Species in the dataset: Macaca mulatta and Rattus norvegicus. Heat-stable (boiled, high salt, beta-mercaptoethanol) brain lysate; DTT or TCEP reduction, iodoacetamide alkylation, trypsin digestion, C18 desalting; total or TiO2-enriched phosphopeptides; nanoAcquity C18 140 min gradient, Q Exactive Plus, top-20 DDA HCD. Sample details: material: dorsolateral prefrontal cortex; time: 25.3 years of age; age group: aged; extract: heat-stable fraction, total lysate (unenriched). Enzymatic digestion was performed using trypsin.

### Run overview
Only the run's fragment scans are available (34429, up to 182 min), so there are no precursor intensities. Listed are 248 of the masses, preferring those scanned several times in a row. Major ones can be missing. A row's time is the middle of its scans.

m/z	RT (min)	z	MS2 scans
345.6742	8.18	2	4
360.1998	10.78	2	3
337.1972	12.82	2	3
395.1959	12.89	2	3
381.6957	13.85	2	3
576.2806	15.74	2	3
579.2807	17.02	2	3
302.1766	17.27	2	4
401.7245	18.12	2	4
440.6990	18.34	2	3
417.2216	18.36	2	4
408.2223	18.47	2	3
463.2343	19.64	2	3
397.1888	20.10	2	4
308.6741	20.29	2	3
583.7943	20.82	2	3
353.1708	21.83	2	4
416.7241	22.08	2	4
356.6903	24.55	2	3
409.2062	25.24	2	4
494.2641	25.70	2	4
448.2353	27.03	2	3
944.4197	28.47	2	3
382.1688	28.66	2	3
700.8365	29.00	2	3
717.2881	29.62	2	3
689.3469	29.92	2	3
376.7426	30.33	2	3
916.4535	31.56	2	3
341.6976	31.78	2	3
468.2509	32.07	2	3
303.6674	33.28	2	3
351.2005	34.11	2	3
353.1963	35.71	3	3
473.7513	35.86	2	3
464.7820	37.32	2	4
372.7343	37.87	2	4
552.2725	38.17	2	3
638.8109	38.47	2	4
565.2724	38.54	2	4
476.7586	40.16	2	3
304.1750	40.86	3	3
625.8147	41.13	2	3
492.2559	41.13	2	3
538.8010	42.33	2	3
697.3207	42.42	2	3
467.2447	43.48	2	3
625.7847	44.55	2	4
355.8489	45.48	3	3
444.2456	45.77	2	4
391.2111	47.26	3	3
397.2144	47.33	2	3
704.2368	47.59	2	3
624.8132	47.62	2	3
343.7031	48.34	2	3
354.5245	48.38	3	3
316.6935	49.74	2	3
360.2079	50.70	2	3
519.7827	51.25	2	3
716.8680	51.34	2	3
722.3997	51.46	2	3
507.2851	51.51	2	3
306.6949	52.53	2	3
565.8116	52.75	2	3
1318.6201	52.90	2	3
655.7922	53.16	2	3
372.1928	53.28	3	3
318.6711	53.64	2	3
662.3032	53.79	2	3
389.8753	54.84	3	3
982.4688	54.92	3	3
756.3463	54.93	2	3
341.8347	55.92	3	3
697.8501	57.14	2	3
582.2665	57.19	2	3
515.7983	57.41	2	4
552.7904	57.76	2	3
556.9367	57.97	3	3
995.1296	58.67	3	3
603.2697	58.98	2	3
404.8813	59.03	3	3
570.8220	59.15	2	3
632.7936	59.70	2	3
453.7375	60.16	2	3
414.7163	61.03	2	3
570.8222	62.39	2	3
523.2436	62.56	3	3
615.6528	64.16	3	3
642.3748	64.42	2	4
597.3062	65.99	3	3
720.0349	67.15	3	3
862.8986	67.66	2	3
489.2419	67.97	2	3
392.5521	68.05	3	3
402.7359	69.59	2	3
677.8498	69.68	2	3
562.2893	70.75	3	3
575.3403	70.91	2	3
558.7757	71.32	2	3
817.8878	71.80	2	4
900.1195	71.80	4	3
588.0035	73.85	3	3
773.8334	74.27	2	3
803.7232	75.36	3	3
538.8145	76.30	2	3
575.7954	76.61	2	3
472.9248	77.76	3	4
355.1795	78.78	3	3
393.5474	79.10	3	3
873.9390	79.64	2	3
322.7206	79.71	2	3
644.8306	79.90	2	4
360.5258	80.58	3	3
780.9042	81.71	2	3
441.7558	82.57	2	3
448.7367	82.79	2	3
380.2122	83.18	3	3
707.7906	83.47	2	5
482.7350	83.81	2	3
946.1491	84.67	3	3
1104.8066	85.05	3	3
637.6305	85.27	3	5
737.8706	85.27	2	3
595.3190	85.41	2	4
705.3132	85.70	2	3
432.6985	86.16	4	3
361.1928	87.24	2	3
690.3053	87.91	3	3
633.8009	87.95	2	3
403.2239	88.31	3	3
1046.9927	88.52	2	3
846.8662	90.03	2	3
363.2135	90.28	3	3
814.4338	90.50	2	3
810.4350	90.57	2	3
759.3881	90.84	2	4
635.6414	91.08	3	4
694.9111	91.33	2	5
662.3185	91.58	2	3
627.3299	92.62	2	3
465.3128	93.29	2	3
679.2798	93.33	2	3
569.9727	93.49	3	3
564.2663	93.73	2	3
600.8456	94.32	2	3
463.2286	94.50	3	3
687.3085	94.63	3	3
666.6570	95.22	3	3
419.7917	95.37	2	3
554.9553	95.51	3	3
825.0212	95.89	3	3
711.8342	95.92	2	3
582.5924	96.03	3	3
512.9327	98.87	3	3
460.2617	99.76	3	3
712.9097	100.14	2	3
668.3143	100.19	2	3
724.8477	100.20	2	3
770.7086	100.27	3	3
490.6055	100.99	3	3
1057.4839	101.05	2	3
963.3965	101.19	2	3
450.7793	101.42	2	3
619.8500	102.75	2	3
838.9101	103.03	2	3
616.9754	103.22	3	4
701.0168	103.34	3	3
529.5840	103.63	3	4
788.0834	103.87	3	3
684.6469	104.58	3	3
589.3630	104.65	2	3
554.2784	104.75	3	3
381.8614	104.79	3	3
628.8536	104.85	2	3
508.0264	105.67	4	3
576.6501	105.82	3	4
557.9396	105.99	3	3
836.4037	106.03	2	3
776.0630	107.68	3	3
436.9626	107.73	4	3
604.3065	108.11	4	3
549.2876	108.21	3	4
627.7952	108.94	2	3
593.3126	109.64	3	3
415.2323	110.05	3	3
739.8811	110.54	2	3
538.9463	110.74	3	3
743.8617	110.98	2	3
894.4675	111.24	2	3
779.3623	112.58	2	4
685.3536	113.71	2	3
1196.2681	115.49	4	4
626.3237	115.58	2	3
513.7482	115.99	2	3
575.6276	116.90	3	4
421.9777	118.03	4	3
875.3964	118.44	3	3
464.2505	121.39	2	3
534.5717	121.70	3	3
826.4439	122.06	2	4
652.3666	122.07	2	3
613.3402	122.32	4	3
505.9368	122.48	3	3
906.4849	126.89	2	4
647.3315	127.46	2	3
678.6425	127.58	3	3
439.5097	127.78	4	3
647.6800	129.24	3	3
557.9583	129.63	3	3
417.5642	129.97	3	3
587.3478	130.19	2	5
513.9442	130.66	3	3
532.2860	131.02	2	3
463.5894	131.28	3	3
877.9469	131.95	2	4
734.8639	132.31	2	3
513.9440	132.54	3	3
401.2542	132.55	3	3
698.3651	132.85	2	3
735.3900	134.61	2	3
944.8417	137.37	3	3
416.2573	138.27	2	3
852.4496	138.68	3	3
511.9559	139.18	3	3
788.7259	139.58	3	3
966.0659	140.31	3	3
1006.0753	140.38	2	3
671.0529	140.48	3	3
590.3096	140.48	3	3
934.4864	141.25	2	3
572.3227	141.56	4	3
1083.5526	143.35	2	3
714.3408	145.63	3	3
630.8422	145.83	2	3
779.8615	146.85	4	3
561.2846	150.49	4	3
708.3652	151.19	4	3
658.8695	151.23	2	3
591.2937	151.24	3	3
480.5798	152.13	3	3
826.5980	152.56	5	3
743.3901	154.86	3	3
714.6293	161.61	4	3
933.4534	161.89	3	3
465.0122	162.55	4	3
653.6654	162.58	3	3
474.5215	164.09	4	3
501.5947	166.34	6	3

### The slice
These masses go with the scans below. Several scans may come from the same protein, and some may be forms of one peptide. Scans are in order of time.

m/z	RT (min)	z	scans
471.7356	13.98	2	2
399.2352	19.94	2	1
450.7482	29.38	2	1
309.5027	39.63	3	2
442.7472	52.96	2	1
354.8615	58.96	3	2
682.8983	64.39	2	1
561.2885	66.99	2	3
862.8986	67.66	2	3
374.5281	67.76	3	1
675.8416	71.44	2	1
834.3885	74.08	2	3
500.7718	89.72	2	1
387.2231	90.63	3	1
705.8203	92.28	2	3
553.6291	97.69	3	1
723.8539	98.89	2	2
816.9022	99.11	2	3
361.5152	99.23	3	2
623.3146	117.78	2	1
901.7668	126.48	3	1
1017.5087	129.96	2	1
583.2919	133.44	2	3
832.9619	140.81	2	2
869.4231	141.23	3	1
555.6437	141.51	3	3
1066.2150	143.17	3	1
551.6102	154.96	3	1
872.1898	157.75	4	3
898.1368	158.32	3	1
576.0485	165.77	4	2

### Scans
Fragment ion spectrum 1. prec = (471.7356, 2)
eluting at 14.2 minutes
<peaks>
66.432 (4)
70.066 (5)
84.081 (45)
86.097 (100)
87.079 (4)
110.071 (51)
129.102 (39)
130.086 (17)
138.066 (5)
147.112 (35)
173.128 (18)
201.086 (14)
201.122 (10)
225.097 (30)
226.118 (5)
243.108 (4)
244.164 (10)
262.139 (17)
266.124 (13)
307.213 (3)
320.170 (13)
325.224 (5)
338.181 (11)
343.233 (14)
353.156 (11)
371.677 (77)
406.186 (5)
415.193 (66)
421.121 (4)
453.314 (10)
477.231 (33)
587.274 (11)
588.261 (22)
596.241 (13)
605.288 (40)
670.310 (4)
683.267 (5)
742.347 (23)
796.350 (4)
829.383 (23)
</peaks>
Candidate sequences:
* ISHQSQDK - 99%
Source protein: 14 kDa phosphohistidine phosphatase (PHPT1, H9ER03)
Fragment matches: 84.081 K-NH3 immonium; 86.097 L/I immonium; 110.071 H immonium; 129.102 y1-H2O; 130.086 y1-NH3; 147.112 y1; 173.128 a2; 201.122 b2; 225.097 int. SH; 262.139 y2; 266.124 int. HQ; 320.170 b3-H2O; 338.181 b3; 353.156 int. SHQ; 371.677 y6++; 406.186 y7-H2O++; 415.193 y7++; 477.231 y4; 587.274 y5-H2O; 588.261 y5-NH3; 605.288 y5; 742.347 y6; 796.350 b7; 829.383 y7

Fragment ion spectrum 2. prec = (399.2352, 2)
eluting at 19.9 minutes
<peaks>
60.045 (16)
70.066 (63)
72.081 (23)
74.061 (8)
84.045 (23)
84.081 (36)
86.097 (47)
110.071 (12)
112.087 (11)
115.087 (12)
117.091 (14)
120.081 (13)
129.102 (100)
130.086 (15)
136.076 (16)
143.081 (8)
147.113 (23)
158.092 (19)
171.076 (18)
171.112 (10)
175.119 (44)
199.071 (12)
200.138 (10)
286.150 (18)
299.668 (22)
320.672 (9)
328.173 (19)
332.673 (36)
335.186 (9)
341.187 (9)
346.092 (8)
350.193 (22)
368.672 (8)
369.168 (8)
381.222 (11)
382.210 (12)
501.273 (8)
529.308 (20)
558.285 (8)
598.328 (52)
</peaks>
Candidate sequences:
* KAPTPAGR - 85%
Source protein: Transcription initiation factor TFIID subunit 9 (Taf9, Q5BKE0, Rattus norvegicus)
Fragment matches: 70.066 P immonium; 74.061 T immonium; 84.081 K-NH3 immonium; 112.087 R-NH3 immonium; 158.092 y1-NH3; 175.119 y1; 200.138 b2; 286.150 y3-NH3; 299.668 y6++; 335.186 y7++; 501.273 y5; 598.328 y6

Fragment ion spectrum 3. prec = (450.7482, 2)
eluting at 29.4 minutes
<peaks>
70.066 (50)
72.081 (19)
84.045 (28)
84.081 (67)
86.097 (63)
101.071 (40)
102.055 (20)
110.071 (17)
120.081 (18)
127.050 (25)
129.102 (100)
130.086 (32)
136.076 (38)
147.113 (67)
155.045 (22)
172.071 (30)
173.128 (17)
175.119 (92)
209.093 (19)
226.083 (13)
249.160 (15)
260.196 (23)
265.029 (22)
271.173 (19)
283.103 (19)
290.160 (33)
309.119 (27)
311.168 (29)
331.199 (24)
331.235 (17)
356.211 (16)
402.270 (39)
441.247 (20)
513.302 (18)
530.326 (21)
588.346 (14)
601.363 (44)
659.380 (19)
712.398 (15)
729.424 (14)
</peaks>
Candidate sequences:
* GNQAQAALK - 99%
Source protein: BAT2 N-terminal domain-containing protein (EGK_01965, G7MFB9)
Fragment matches: 84.045 Q-NH3 immonium; 84.081 K-NH3 immonium; 86.097 L/I immonium; 101.071 Q immonium; 129.102 y1-H2O; 130.086 y1-NH3; 147.113 y1; 155.045 b2-NH3; 172.071 b2; 260.196 y2; 283.103 b3-NH3; 331.235 y3; 402.270 y4; 513.302 y5-NH3; 530.326 y5; 601.363 y6; 712.398 y7-NH3; 729.424 y7

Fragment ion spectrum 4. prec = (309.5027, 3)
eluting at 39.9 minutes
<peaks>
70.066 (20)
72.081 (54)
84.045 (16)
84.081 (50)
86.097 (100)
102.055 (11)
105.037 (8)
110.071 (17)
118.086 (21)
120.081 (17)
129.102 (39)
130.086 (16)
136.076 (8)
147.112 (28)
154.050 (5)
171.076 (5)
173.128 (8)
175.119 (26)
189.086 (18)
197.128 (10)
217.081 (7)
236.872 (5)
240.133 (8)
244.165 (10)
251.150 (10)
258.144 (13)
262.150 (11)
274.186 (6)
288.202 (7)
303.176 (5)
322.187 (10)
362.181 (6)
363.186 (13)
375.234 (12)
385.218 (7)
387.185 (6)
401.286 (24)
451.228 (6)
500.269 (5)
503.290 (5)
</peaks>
Candidate sequences:
* IHAELSEK - 99%
Source protein: Early endosome antigen 1 (EEA1, A0A5F7ZEM7)
Fragment matches: 84.045 E-H2O immonium; 84.081 K-NH3 immonium; 86.097 L/I immonium; 102.055 E immonium; 110.071 H immonium; 129.102 y1-H2O; 130.086 y1-NH3; 147.112 y1; 251.150 b2; 258.144 y2-H2O; 322.187 b3; 363.186 y3; 451.228 b4

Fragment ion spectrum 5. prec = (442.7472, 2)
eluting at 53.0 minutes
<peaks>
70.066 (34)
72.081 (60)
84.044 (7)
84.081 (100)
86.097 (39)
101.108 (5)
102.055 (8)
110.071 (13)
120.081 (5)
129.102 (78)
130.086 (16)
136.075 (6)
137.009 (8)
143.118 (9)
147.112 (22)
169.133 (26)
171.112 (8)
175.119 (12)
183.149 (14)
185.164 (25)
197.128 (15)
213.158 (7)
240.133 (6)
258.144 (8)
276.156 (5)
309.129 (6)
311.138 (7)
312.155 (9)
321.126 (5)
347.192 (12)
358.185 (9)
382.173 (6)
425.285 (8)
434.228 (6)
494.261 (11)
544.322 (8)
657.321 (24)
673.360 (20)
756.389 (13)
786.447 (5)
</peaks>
Candidate sequences:
* KVYFAEK - 99%
Source protein: Cysteine-rich protein 2 (CRIP2, H9FQ52)
Fragment matches: 72.081 V immonium; 84.044 E-H2O immonium; 84.081 K-NH3 immonium; 101.108 a1; 102.055 E immonium; 120.081 F immonium; 129.102 y1-H2O; 130.086 y1-NH3; 136.075 Y immonium; 147.112 y1; 258.144 y2-H2O; 276.156 y2; 347.192 y3; 382.173 int. YFA; 434.228 parent-NH3++; 494.261 y4; 657.321 y5; 756.389 y6

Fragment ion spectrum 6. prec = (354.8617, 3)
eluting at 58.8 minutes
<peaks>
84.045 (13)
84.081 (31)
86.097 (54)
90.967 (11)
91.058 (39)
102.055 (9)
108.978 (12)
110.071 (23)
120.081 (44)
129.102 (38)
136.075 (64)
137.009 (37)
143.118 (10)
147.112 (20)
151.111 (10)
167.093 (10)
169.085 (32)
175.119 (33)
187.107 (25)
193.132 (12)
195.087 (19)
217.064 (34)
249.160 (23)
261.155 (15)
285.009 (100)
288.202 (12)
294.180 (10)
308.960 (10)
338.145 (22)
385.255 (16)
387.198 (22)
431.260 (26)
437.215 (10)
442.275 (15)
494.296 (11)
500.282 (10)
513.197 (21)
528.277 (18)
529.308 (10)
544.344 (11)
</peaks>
Candidate sequences:
* AEHVPSGPLR - 99%
Source protein: BAT2 N-terminal domain-containing protein (EGK_01965, G7MFB9)
Fragment matches: 84.045 E-H2O immonium; 86.097 L/I immonium; 102.055 E immonium; 110.071 H immonium; 175.119 y1; 193.132 y3++; 288.202 y2; 338.145 b3; 385.255 y3; 437.215 b4; 442.275 y4; 529.308 y5

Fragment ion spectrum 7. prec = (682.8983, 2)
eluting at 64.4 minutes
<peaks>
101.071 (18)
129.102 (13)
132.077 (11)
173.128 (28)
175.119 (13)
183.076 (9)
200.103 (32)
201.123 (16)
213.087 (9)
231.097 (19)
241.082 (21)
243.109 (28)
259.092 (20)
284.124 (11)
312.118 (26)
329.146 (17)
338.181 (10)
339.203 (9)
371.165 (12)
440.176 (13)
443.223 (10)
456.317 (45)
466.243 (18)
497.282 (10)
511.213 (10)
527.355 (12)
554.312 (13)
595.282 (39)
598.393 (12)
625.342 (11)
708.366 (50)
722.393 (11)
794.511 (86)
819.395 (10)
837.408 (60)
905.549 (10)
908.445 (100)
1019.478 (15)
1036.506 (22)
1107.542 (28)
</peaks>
Candidate sequences:
* TVNQQPVAAPIVK - 99%
Source protein: BAT2 N-terminal domain-containing protein (EGK_01965, G7MFB9)
Fragment matches: 101.071 Q immonium; 129.102 y1-H2O; 173.128 a2; 201.123 b2; 339.203 int. PVAA; 371.165 int. NQQ; 443.223 b4; 456.317 y4; 527.355 y5; 598.393 y6; 794.511 y8; 905.549 y9-NH3

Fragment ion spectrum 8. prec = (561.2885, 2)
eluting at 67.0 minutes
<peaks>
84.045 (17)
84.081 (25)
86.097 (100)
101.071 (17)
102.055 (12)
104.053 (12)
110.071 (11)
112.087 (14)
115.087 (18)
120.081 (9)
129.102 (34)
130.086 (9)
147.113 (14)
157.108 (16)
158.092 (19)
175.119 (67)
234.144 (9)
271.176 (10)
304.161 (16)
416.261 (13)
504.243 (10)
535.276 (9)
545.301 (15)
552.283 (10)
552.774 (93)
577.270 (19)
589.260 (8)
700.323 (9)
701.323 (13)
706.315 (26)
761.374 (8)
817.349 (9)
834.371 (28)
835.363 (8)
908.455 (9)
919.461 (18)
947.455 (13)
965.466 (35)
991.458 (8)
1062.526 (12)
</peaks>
Candidate sequences:
* RGFSEEQLR - 99%
Source protein: Transgelin (EGK_11281, A0A8J8Y7B5)
Fragment matches: 84.045 E-H2O immonium; 86.097 L/I immonium; 101.071 Q immonium; 102.055 E immonium; 112.087 R-NH3 immonium; 120.081 F immonium; 157.108 y1-H2O; 158.092 y1-NH3; 175.119 y1; 271.176 y2-NH3; 416.261 y3; 545.301 y4; 552.283 parent-H2O++; 552.774 parent-NH3++; 577.270 b5; 706.315 b6; 761.374 y6; 817.349 b7-NH3; 834.371 b7; 908.455 y7; 919.461 a8; 947.455 b8; 965.466 y8

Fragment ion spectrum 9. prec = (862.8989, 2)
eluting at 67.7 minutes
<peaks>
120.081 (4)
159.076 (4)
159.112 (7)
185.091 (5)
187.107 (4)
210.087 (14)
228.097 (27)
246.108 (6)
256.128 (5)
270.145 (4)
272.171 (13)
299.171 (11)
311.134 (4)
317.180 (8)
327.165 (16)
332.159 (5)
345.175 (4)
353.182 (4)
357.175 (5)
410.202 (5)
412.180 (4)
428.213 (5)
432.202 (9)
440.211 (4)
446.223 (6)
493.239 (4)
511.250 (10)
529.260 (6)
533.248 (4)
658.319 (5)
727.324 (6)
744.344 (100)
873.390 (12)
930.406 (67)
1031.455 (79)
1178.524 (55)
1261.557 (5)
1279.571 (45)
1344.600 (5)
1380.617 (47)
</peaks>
Candidate sequences:
* ASSVTTFTGEPNTC[+57.0215]PR - 99%
Source protein: Cysteine-rich protein 2 (CRIP2, H9FQ52)
Fragment matches: 120.081 F immonium; 159.076 b2; 159.112 int. SV-CO; 187.107 int. SV; 228.097 b3-H2O; 246.108 b3; 272.171 y2; 317.180 a4; 327.165 b4-H2O; 345.175 b4; 428.213 b5-H2O; 432.202 y3; 446.223 b5; 529.260 b6-H2O; 533.248 y4; 727.324 y6-NH3; 744.344 y6; 873.390 y7; 930.406 y8; 1031.455 y9; 1178.524 y10; 1261.557 y11-H2O; 1279.571 y11; 1380.617 y12

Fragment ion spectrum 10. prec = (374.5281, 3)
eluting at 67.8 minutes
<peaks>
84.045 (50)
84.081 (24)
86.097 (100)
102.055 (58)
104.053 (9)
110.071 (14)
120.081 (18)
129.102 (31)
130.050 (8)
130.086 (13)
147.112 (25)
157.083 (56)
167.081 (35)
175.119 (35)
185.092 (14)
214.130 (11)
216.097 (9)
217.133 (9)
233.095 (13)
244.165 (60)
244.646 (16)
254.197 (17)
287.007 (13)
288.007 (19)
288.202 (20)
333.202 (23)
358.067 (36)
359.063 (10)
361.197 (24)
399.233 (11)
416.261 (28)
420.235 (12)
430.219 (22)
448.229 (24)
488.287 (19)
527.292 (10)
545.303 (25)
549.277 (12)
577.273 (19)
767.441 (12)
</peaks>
Same neutral mass as scan 8, in a different charge state. The peaks in common include scan 8's b5, y1, y3 and y4.
Candidate sequences:
* RGFSEEQLR - 99%
Source protein: Transgelin (EGK_11281, A0A8J8Y7B5)
Fragment matches: 84.045 E-H2O immonium; 86.097 L/I immonium; 102.055 E immonium; 120.081 F immonium; 175.119 y1; 214.130 b2; 288.202 y2; 333.202 a3; 361.197 b3; 399.233 y3-NH3; 416.261 y3; 420.235 a4; 430.219 b4-H2O; 448.229 b4; 527.292 y4-H2O; 545.303 y4; 549.277 a5; 577.273 b5

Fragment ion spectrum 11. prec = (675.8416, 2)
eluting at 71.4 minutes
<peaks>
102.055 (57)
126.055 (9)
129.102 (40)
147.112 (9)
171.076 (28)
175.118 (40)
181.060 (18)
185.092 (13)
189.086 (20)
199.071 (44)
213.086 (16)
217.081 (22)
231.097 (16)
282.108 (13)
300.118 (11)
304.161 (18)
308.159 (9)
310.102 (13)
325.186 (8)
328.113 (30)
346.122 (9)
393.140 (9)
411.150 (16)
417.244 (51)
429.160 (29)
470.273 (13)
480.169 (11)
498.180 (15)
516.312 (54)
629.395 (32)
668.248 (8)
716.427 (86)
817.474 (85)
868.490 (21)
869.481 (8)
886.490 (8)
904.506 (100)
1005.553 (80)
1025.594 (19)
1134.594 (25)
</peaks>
Candidate sequences:
* ESETSTSLVLER - 99%
Source protein: Single-stranded DNA-binding protein, mitochondrial (SSBP1, A0A5F7ZZN8)
Fragment matches: 102.055 a1; 175.118 y1; 189.086 a2; 199.071 b2-H2O; 213.086 int. ET-H2O; 217.081 b2; 231.097 int. ET; 304.161 y2; 328.113 b3-H2O; 346.122 b3; 417.244 y3; 429.160 b4-H2O; 516.312 y4; 629.395 y5; 716.427 y6; 817.474 y7; 886.490 y8-H2O; 904.506 y8; 1005.553 y9; 1134.594 y10

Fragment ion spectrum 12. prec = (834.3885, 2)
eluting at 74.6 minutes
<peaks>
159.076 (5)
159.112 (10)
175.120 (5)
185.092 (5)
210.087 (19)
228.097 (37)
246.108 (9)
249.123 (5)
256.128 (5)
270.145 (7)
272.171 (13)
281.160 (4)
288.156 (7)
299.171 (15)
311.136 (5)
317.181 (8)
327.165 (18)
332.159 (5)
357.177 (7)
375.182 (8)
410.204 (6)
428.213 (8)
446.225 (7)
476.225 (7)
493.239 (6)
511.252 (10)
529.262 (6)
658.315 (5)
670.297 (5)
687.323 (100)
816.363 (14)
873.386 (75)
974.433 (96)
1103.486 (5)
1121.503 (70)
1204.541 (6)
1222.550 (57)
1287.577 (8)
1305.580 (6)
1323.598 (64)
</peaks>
Against scan 9, the neutral mass is about 57.02 Da lighter. The peaks in common include that scan's b2, b3, b5 and y2. Shifted by that mass: that scan's y3 to 375.182, y4 to 476.225, y6 to 687.323, y7 to 816.363, y8 to 873.386.
Candidate sequences:
* ASSVTTFTGEPNTCPR - 99%
Source protein: Cysteine-rich protein 2 (CRIP2, H9FQ52)
Fragment matches: 159.076 b2; 175.120 y1; 228.097 b3-H2O; 246.108 b3; 249.123 int. TF; 270.145 int. SVT-H2O; 272.171 y2; 288.156 int. SVT; 327.165 b4-H2O; 375.182 y3; 428.213 b5-H2O; 446.225 b5; 476.225 y4; 529.262 b6-H2O; 670.297 y6-NH3; 687.323 y6; 816.363 y7; 873.386 y8; 974.433 y9; 1103.486 y10-H2O; 1121.503 y10; 1204.541 y11-H2O; 1222.550 y11; 1305.580 y12-H2O; 1323.598 y12

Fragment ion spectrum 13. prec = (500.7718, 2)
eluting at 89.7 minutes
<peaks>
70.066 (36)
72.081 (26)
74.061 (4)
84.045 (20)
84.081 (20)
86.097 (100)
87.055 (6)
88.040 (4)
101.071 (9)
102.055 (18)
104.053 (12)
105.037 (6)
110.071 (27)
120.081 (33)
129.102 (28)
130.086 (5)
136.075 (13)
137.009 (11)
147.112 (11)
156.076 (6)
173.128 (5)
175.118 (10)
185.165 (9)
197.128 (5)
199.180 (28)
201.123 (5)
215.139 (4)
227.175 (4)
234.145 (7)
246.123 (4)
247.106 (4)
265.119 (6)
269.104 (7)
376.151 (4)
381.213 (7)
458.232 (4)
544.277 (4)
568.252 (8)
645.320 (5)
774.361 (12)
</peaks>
Candidate sequences:
* LIETYFSK - 99%
Source protein: Myelin proteolipid protein (Plp1, P60203, Rattus norvegicus)
Fragment matches: 74.061 T immonium; 84.045 E-H2O immonium; 84.081 K-NH3 immonium; 86.097 L/I immonium; 102.055 E immonium; 120.081 F immonium; 129.102 y1-H2O; 130.086 y1-NH3; 136.075 Y immonium; 147.112 y1; 199.180 a2; 227.175 b2; 234.145 y2; 247.106 int. TY-H2O; 265.119 int. TY; 381.213 y3; 544.277 y4; 645.320 y5; 774.361 y6

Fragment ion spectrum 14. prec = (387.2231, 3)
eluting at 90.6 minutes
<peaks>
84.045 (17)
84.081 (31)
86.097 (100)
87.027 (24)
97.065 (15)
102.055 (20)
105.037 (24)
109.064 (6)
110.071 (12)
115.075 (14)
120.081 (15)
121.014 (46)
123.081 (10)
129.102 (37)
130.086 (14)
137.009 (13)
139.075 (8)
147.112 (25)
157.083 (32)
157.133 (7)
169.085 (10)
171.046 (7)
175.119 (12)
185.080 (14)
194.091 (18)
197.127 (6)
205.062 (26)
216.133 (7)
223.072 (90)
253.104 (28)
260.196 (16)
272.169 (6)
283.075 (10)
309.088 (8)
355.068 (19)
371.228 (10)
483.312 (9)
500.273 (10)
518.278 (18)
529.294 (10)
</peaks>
Candidate sequences:
* SKLAEIEEIK - 99%
Source protein: Early endosome antigen 1 (EEA1, A0A5F7ZEM7)
Fragment matches: 84.045 E-H2O immonium; 84.081 K-NH3 immonium; 86.097 L/I immonium; 102.055 E immonium; 129.102 y1-H2O; 130.086 y1-NH3; 147.112 y1; 216.133 b2; 260.196 y2; 371.228 y3-H2O; 500.273 y4-H2O; 518.278 y4; 529.294 b5

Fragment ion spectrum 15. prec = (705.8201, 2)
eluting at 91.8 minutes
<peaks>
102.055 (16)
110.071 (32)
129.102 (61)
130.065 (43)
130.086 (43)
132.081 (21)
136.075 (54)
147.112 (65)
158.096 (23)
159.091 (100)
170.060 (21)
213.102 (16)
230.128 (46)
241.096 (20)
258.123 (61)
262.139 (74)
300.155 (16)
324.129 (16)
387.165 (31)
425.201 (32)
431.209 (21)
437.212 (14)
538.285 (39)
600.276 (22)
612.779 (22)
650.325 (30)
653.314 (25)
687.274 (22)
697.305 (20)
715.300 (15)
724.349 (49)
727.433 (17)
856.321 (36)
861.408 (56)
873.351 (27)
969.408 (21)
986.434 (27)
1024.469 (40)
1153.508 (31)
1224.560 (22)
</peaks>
Candidate sequences:
* WAEYHADIYDK - 99%
Source protein: 14 kDa phosphohistidine phosphatase (PHPT1, H9ER03)
Fragment matches: 102.055 E immonium; 110.071 H immonium; 129.102 y1-H2O; 130.086 y1-NH3; 136.075 Y immonium; 147.112 y1; 159.091 W immonium; 230.128 a2; 258.123 b2; 262.139 y2; 300.155 int. ADI; 324.129 int. HAD; 387.165 b3; 425.201 y3; 431.209 y7++; 437.212 int. HADI; 538.285 y4; 612.779 y10++; 653.314 y5; 697.305 parent-NH3++; 724.349 y6; 861.408 y7; 873.351 b7; 986.434 b8; 1024.469 y8; 1153.508 y9; 1224.560 y10

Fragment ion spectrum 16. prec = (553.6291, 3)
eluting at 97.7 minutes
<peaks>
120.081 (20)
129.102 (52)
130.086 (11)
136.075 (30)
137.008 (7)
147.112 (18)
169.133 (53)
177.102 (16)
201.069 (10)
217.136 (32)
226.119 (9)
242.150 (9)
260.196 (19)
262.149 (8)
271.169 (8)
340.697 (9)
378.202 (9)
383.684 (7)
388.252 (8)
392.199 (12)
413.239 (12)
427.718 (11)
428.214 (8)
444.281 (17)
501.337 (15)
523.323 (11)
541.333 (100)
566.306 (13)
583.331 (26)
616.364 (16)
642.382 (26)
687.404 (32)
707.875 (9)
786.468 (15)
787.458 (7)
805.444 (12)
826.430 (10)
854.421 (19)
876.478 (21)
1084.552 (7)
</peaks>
Candidate sequences:
* LMDKEQQVADLQLK - 99%
Source protein: Early endosome antigen 1 (EEA1, A0A5F7ZEM7)
Fragment matches: 129.102 y1-H2O; 130.086 y1-NH3; 147.112 y1; 217.136 a2; 260.196 y2; 388.252 y3; 428.214 int. ADLQ; 501.337 y4; 616.364 y5; 687.404 y6; 707.875 y12++; 786.468 y7

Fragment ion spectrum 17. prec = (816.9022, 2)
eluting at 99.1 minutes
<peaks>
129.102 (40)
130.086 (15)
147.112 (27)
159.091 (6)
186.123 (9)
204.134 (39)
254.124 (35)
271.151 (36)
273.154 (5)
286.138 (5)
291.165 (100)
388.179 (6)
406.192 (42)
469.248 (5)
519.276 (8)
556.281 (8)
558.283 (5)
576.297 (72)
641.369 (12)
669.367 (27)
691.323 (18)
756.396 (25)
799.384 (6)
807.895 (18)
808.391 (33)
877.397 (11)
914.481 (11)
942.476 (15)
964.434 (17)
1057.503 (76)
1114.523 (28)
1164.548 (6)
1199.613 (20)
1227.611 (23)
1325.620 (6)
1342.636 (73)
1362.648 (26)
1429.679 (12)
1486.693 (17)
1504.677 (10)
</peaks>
Candidate sequences:
* NRPTSISWDGLDSGK - 99%
Source protein: Phosphatidylethanolamine-binding protein 1 (PEBP1, A0A1D5QFC1)
Fragment matches: 129.102 y1-H2O; 130.086 y1-NH3; 147.112 y1; 159.091 W immonium; 186.123 y2-H2O; 204.134 y2; 254.124 b2-NH3; 271.151 b2; 273.154 y3-H2O; 286.138 int. PTS; 291.165 y3; 388.179 y4-H2O; 406.192 y4; 469.248 b4; 519.276 y5; 556.281 b5; 558.283 y6-H2O; 576.297 y6; 641.369 a6; 669.367 b6; 691.323 y7; 756.396 b7; 807.895 parent-H2O++; 808.391 parent-NH3++; 877.397 y8; 914.481 a8; 942.476 b8; 964.434 y9; 1057.503 b9; 1114.523 b10; 1164.548 y11; 1199.613 a11; 1227.611 b11; 1342.636 b12; 1362.648 y13; 1486.693 b14

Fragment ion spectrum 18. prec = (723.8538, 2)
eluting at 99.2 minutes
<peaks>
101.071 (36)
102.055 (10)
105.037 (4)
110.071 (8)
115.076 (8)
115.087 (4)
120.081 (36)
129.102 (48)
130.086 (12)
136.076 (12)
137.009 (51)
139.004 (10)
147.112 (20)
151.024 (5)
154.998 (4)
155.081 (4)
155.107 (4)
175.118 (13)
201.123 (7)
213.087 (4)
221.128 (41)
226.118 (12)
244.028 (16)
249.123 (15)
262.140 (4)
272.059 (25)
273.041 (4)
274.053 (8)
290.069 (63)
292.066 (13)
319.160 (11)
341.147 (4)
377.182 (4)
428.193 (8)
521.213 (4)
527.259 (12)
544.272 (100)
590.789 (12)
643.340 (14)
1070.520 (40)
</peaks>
Candidate sequences:
* TFQPGSWVPQDGK - 98%
Source protein: Mimitin, mitochondrial (NDUFAF2, G7MTT6)
Fragment matches: 101.071 Q immonium; 120.081 F immonium; 129.102 y1-H2O; 130.086 y1-NH3; 147.112 y1; 155.081 int. PG; 221.128 a2; 226.118 int. QP; 249.123 b2; 319.160 y3; 341.147 int. PQD; 377.182 b3; 428.193 int. PGSW; 527.259 int. PGSWV; 544.272 y5; 590.789 y11-H2O++; 643.340 y6; 1070.520 y10

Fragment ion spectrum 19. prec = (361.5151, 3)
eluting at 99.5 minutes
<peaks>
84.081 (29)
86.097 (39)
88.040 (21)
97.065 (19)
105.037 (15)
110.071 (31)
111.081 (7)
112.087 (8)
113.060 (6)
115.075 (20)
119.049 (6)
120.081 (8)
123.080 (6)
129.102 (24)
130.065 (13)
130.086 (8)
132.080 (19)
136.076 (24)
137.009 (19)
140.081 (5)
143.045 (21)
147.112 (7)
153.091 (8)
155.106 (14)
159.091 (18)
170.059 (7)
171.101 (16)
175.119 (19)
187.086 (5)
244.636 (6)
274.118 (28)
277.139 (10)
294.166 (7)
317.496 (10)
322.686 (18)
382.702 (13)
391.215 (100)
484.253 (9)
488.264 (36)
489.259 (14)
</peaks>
Candidate sequences:
* DWHRPCLR - 98%
Source protein: Cysteine-rich protein 2 (CRIP2, H9FQ52)
Fragment matches: 86.097 L/I immonium; 88.040 a1; 110.071 H immonium; 112.087 R-NH3 immonium; 159.091 W immonium; 175.119 y1; 244.636 y4++; 274.118 a2; 294.166 int. HR; 322.686 y5++; 382.702 y6-NH3++; 391.215 y3; 484.253 y7++; 488.264 y4

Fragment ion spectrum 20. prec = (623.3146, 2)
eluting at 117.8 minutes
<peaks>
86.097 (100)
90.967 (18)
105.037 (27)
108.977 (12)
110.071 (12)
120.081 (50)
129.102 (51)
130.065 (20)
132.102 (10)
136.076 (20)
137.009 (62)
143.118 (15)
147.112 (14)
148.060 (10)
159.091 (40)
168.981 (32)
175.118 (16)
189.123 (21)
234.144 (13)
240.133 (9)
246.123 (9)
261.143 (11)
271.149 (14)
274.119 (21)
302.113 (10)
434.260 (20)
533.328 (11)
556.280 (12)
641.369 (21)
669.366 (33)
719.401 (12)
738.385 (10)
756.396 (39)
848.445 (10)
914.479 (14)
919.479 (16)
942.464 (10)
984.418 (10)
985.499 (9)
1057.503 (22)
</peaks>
Compared with scan 17, this peptide measures about 387.18 Da lighter. Recurring here: scan 17's b2, b5, b6, b7, b8 and b9. Moved by the same mass: scan 17's y5 to 132.102 (y1 here), y6 to 189.123 (y2 here).
Candidate sequences:
* NRPTSISWDGL - 99%
Source protein: Phosphatidylethanolamine-binding protein 1 (PEBP1, A0A1D5QFC1)
Fragment matches: 86.097 L/I immonium; 132.102 y1; 159.091 W immonium; 189.123 y2; 271.149 b2; 556.280 b5; 641.369 a6; 669.366 b6; 738.385 b7-H2O; 756.396 b7; 914.479 a8; 942.464 b8; 1057.503 b9

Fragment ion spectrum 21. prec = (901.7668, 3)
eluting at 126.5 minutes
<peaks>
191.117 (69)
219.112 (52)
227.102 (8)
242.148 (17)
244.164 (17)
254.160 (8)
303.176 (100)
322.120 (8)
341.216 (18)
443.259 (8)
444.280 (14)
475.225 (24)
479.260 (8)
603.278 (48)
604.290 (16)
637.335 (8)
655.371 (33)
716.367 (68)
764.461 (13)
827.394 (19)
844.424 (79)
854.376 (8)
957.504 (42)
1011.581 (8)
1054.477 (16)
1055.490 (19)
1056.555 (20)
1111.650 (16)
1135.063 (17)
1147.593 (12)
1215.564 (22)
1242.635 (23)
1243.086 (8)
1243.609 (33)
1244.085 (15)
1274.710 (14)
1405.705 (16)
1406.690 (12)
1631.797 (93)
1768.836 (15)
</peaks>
Candidate sequences:
* FACNGTVIEHPEYGEVIQLQGDQR - 99%
Source protein: SUI1 domain-containing protein (F7D2W5)
Fragment matches: 191.117 a2; 219.112 b2; 227.102 int. PE; 242.148 int. IQ; 303.176 y2; 322.120 b3; 341.216 int. VIQ; 475.225 y4; 479.260 y8++; 603.278 y5; 716.367 y6; 827.394 y7-NH3; 844.424 y7; 957.504 y8; 1054.477 b10-H2O; 1242.635 y11; 1243.086 y22++; 1405.705 y12; 1631.797 y14; 1768.836 y15

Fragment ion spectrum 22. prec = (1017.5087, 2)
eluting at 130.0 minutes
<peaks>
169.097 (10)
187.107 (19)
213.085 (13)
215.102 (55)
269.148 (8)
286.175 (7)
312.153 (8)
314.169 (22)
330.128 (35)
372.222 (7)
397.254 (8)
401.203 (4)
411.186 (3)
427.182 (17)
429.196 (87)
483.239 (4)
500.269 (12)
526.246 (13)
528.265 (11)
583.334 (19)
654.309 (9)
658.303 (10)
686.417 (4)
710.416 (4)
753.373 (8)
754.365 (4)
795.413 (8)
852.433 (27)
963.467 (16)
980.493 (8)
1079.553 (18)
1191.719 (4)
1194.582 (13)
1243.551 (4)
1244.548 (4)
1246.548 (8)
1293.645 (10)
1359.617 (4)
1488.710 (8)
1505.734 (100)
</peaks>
Candidate sequences: no reliable match

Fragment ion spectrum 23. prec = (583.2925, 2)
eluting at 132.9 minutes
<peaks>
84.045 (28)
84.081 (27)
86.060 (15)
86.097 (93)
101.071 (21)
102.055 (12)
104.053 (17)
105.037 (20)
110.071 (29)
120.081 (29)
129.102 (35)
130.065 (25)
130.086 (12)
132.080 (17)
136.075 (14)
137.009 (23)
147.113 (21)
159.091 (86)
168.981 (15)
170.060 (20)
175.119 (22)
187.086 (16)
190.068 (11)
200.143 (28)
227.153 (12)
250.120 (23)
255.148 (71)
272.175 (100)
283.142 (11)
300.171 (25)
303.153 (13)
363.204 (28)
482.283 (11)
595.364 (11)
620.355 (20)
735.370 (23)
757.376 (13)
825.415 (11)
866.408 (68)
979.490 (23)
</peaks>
Candidate sequences:
* WLMDGTVLCK - 99%
Source protein: Transgelin (EGK_11281, A0A8J8Y7B5)
Fragment matches: 84.081 K-NH3 immonium; 86.097 L/I immonium; 104.053 M immonium; 129.102 y1-H2O; 130.086 y1-NH3; 147.113 y1; 159.091 W immonium; 250.120 y2; 272.175 a2; 300.171 b2; 363.204 y3; 735.370 y7; 866.408 y8; 979.490 y9

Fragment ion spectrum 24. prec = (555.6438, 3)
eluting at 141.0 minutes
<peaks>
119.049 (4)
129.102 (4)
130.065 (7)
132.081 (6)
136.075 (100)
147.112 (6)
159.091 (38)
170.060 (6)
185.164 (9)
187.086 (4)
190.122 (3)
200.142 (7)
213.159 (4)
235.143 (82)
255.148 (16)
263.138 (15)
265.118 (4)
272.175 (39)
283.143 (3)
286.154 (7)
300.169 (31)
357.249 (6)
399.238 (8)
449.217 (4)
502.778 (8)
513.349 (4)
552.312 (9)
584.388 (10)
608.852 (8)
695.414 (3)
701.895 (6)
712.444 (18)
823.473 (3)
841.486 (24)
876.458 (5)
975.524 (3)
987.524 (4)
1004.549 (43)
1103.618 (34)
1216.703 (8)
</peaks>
Candidate sequences:
* YVWLVYEQARPLK - 99%
Source protein: Phosphatidylethanolamine-binding protein 1 (PEBP1, A0A1D5QFC1)
Fragment matches: 129.102 y1-H2O; 136.075 Y immonium; 147.112 y1; 159.091 W immonium; 185.164 int. LV-CO; 213.159 int. LV; 235.143 a2; 263.138 b2; 272.175 int. WL-CO; 286.154 int. VW; 300.169 int. WL; 357.249 y3; 399.238 int. VWL; 449.217 b3; 502.778 y8++; 513.349 y4; 552.312 y9++; 584.388 y5; 608.852 y10++; 695.414 y6-NH3; 701.895 y11++; 712.444 y6; 823.473 y7-H2O; 841.486 y7; 987.524 y8-NH3; 1004.549 y8; 1103.618 y9; 1216.703 y10

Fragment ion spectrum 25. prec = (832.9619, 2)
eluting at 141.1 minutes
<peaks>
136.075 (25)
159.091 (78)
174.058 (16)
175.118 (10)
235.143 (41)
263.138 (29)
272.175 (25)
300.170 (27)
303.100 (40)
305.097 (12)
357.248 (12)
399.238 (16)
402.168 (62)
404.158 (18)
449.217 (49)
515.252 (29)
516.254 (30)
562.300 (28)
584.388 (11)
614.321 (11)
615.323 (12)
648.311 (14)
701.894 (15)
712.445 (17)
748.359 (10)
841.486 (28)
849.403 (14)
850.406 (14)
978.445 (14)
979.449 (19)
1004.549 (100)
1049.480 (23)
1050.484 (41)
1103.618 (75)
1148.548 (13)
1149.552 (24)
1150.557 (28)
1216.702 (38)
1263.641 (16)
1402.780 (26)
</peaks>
Same neutral mass as scan 24, at another charge and at about the same time. Recurring here: that scan's y3, y5, y6, y7, y8, y9, y10 and y11++.
Candidate sequences:
* YVWLVYEQARPLK - 99%
Source protein: Phosphatidylethanolamine-binding protein 1 (PEBP1, A0A1D5QFC1)
Fragment matches: 136.075 Y immonium; 159.091 W immonium; 235.143 a2; 263.138 b2; 272.175 int. WL-CO; 300.170 int. WL; 357.248 y3; 399.238 int. VWL; 449.217 b3; 562.300 b4; 584.388 y5; 701.894 y11++; 712.445 y6; 841.486 y7; 1004.549 y8; 1103.618 y9; 1216.702 y10; 1402.780 y11

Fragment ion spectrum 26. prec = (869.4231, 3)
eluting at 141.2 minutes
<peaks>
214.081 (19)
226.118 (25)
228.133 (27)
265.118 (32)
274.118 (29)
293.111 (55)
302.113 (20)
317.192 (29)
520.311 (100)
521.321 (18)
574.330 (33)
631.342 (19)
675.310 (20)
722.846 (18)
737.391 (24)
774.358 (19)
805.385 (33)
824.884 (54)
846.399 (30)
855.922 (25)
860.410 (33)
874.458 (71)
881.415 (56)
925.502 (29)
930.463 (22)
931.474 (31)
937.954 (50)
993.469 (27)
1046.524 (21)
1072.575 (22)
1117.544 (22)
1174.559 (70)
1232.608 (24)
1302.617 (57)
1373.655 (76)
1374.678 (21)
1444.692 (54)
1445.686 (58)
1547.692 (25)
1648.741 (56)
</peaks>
Candidate sequences:
* AVGSSMAQLLTCAAQGNEHYTGVAAR - 99%
Source protein: Talin 2 (TLN2, A0A1D5QQ80)
Fragment matches: 228.133 b3; 265.118 int. YT; 317.192 y3; 574.330 y6; 722.846 y14++; 737.391 y7; 774.358 y15++; 824.884 y16++; 874.458 y8; 881.415 y17++; 937.954 y18++; 993.469 y19-NH3++; 1117.544 y10; 1174.559 y11; 1302.617 y12; 1373.655 y13; 1444.692 y14; 1445.686 y14 isotope; 1547.692 y15; 1648.741 y16

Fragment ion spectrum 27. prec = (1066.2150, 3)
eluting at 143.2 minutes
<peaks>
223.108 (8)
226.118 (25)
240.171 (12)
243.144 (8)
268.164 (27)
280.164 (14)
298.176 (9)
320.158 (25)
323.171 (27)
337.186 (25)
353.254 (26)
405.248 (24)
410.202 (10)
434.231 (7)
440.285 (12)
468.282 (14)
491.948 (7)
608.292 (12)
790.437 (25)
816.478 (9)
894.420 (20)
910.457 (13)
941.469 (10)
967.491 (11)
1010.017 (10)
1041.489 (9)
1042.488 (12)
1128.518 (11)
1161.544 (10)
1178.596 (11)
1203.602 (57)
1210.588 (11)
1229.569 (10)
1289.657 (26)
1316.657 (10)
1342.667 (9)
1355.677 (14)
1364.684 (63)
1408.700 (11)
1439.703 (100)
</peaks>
Candidate sequences:
* LGPISPPQPPSVSAWNKPLTSFGSAASSEGTK isolated at M+1 - 90%
Source protein: BAT2 N-terminal domain-containing protein (EGK_01965, G7MFB9)
Fragment matches: 226.118 int. PQ; 240.171 a3; 243.144 int. NK; 268.164 b3; 280.164 int. PIS-H2O; 298.176 int. PIS; 323.171 int. PPQ; 410.202 y9-H2O++; 434.231 y4; 440.285 a5; 468.282 b5; 608.292 y6; 790.437 b8; 894.420 y10; 1041.489 y11; 1042.488 y11 isotope; 1128.518 y12; 1203.602 y24++; 1229.569 y13; 1342.667 y14; 1355.677 y27-H2O++; 1364.684 y27++; 1439.703 y15

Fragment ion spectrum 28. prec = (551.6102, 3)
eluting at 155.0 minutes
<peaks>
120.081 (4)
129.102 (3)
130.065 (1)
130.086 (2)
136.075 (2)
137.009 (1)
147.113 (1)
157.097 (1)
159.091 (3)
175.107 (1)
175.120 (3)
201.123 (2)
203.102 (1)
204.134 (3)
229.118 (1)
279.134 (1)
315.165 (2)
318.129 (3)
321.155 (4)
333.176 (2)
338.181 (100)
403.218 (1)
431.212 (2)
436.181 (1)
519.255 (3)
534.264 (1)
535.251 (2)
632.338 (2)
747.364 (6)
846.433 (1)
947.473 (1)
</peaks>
Candidate sequences:
* TTDIFQTVDLWEGK - 99%
Source protein: Transgelin (EGK_11281, A0A8J8Y7B5) (or a close relative)
Fragment matches: 120.081 F immonium; 129.102 y1-H2O; 130.086 y1-NH3; 147.113 y1; 159.091 W immonium; 175.107 a2; 203.102 b2; 204.134 y2; 315.165 y3-H2O; 318.129 b3; 333.176 y3; 403.218 a4; 431.212 b4; 519.255 y4; 632.338 y5; 747.364 y6; 846.433 y7; 947.473 y8

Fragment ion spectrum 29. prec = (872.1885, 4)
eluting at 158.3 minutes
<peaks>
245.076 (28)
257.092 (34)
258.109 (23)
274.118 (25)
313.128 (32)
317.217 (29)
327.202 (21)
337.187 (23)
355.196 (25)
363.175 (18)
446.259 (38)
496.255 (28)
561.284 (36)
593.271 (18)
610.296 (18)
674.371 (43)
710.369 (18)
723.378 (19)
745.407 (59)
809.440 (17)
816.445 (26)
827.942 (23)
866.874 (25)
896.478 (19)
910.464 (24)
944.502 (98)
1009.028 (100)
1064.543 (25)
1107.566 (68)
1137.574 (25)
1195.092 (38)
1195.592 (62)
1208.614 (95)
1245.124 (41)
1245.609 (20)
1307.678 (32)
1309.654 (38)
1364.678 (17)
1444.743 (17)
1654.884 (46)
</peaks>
Candidate sequences:
* WSGPLSLQEVDEQPQHPLHVTYAGAALDELGK - 99%
Source protein: Phosphatidylethanolamine-binding protein 1 (PEBP1, A0A1D5QFC1)
Fragment matches: 245.076 int. DE; 258.109 int. QE; 274.118 b2; 313.128 b3-H2O; 317.217 y3; 355.196 int. SGPL; 363.175 int. PQH; 446.259 y4; 561.284 y5; 610.296 b6-H2O; 674.371 y6; 710.369 int. PQHPLH; 723.378 b7-H2O; 745.407 y7; 816.445 y8; 827.942 y16++; 896.478 y17++; 944.502 y10; 1009.028 y19++; 1064.543 y20-NH3++; 1107.566 y11; 1137.574 y21++; 1195.092 y22++; 1195.592 y22++ isotope; 1208.614 y12; 1307.678 y13; 1444.743 y14; 1654.884 y16

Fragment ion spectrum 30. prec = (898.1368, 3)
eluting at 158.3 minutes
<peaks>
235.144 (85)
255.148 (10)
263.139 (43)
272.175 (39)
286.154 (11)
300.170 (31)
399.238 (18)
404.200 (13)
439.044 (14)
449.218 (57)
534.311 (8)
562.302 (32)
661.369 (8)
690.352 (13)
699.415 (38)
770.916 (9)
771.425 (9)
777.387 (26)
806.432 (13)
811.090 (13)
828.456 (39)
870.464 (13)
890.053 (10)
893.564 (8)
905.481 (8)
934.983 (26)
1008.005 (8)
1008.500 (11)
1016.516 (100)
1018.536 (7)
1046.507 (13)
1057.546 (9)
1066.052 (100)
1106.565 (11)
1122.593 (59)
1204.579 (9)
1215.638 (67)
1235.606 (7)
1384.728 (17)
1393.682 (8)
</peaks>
Against scan 24, the neutral mass is about 1027.48 Da heavier. Recurring here: scan 24's b2 and b3. Shifted by that mass, divided by the ion's charge: that scan's y3 to 1384.728 (y12 here), y8++ to 1016.516 (y17++ here), y9++ to 1066.052 (y18++ here), y10++ to 1122.593 (y19++ here), y11++ to 1215.638 (y20++ here).
Candidate sequences:
* YVWLVYEQARPLKCDEPILSNR - 99%
Source protein: Phosphatidylethanolamine-binding protein 1 (PEBP1, A0A1D5QFC1)
Fragment matches: 235.144 a2; 263.139 b2; 272.175 int. WL-CO; 286.154 int. VW; 300.170 int. WL; 399.238 int. VWL; 449.218 b3; 534.311 a4; 562.302 b4; 661.369 b5; 699.415 y6; 770.916 y13++; 806.432 y14++; 828.456 y7; 870.464 y15++; 934.983 y16++; 1008.005 y17-NH3++; 1008.500 y17-NH3++ isotope; 1016.516 y17++; 1057.546 y18-NH3++; 1066.052 y18++; 1122.593 y19++; 1215.638 y20++; 1384.728 y12

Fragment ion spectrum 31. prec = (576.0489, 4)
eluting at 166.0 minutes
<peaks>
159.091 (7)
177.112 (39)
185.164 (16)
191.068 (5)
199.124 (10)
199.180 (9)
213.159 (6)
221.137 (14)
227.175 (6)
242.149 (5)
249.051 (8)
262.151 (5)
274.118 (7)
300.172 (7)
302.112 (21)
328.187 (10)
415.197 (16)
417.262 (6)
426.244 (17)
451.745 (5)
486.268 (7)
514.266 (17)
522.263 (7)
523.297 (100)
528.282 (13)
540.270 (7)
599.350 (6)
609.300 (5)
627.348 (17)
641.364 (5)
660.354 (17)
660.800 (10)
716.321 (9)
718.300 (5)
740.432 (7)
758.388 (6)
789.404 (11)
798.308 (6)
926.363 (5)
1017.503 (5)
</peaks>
Candidate sequences:
* LVDWIILQCAEDIEHPPPGR - 99%
Source protein: Transgelin (EGK_11281, A0A8J8Y7B5)
Fragment matches: 159.091 W immonium; 185.164 a2; 199.180 int. II-CO; 213.159 b2; 227.175 int. II; 242.149 int. LQ; 262.151 y5++; 274.118 int. DW-CO; 300.172 int. WI; 302.112 int. DW; 328.187 b3; 415.197 int. DWI; 426.244 y4; 451.745 y8++; 486.268 a4; 514.266 b4; 523.297 y5; 528.282 int. DWII; 599.350 a5; 609.300 y11++; 627.348 b5; 660.354 y6; 660.800 y12++; 716.321 y13-NH3++; 740.432 b6; 789.404 y7; 1017.503 y9

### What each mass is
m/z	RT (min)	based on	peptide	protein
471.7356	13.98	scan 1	ISHQSQDK	PHPT1
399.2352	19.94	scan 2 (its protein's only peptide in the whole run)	KAPTPAGR	Taf9 (rests on one peptide)
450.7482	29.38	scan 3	GNQAQAALK	BAT2 N-terminal domain-containing protein (G7MFB9)
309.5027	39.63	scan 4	IHAELSEK	EEA1
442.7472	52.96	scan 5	KVYFAEK	CRIP2
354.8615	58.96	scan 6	AEHVPSGPLR	BAT2 N-terminal domain-containing protein (G7MFB9)
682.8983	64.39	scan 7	TVNQQPVAAPIVK	BAT2 N-terminal domain-containing protein (G7MFB9)
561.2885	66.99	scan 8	RGFSEEQLR	Transgelin (A0A8J8Y7B5)
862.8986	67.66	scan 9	ASSVTTFTGEPNTC[+57.0215]PR	CRIP2
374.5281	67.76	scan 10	RGFSEEQLR	Transgelin (A0A8J8Y7B5)
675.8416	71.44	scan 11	ESETSTSLVLER	SSBP1
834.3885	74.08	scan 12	ASSVTTFTGEPNTCPR	CRIP2
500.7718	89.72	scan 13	LIETYFSK	Plp1
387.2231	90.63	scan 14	SKLAEIEEIK	EEA1
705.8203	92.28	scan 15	WAEYHADIYDK	PHPT1
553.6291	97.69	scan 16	LMDKEQQVADLQLK	EEA1
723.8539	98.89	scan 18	TFQPGSWVPQDGK	NDUFAF2
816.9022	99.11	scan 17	NRPTSISWDGLDSGK	PEBP1
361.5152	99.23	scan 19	DWHRPCLR	CRIP2
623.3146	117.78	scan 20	NRPTSISWDGL	PEBP1
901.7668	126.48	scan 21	FACNGTVIEHPEYGEVIQLQGDQR	SUI1 domain-containing protein (F7D2W5)
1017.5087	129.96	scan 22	unlabelled	-
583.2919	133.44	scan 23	WLMDGTVLCK	Transgelin (A0A8J8Y7B5)
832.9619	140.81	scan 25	YVWLVYEQARPLK	PEBP1
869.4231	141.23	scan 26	AVGSSMAQLLTCAAQGNEHYTGVAAR	TLN2
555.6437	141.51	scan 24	YVWLVYEQARPLK	PEBP1
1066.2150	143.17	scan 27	LGPISPPQPPSVSAWNKPLTSFGSAASSEGTK isolated at M+1	BAT2 N-terminal domain-containing protein (G7MFB9)
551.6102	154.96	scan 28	TTDIFQTVDLWEGK	Transgelin (A0A8J8Y7B5) (or a close relative)
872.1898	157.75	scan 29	WSGPLSLQEVDEQPQHPLHVTYAGAALDELGK	PEBP1
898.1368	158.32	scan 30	YVWLVYEQARPLKCDEPILSNR	PEBP1
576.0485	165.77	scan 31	LVDWIILQCAEDIEHPPPGR	Transgelin (A0A8J8Y7B5)

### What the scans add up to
- Scans 1 and 15: 2 peptides of 14 kDa phosphohistidine phosphatase (PHPT1, H9ER03). These scans cover residues 49-59 and 79-86 of its 125 residues.
- Scans 3, 6, 7 and 27: 4 peptides of BAT2 N-terminal domain-containing protein (EGK_01965, G7MFB9). These scans cover residues 1121-1133, 1228-1237, 2009-2040 and 2796-2804 of its 2895 residues.
- Scans 4, 14 and 16: 3 peptides of Early endosome antigen 1 (EEA1, A0A5F7ZEM7). These scans cover residues 405-412, 490-503 and 1166-1175 of its 1453 residues.
- Scans 5, 9, 12 and 19: 3 peptides of Cysteine-rich protein 2 (CRIP2, H9FQ52). These scans cover residues 113-128, 132-138 and 145-152 of its 208 residues.
- Scans 8, 10, 23, 28 and 31: 4 peptides of Transgelin (EGK_11281, A0A8J8Y7B5). These scans cover residues 30-49, 55-64, 107-120 and 160-168 of its 199 residues. 1 of the peptides could also come from a close relative.
- Scans 17, 20, 24, 25, 29 and 30: 5 peptides of Phosphatidylethanolamine-binding protein 1 (PEBP1, A0A1D5QFC1). These scans cover residues 97-128, 137-151 and 209-230 of its 276 residues.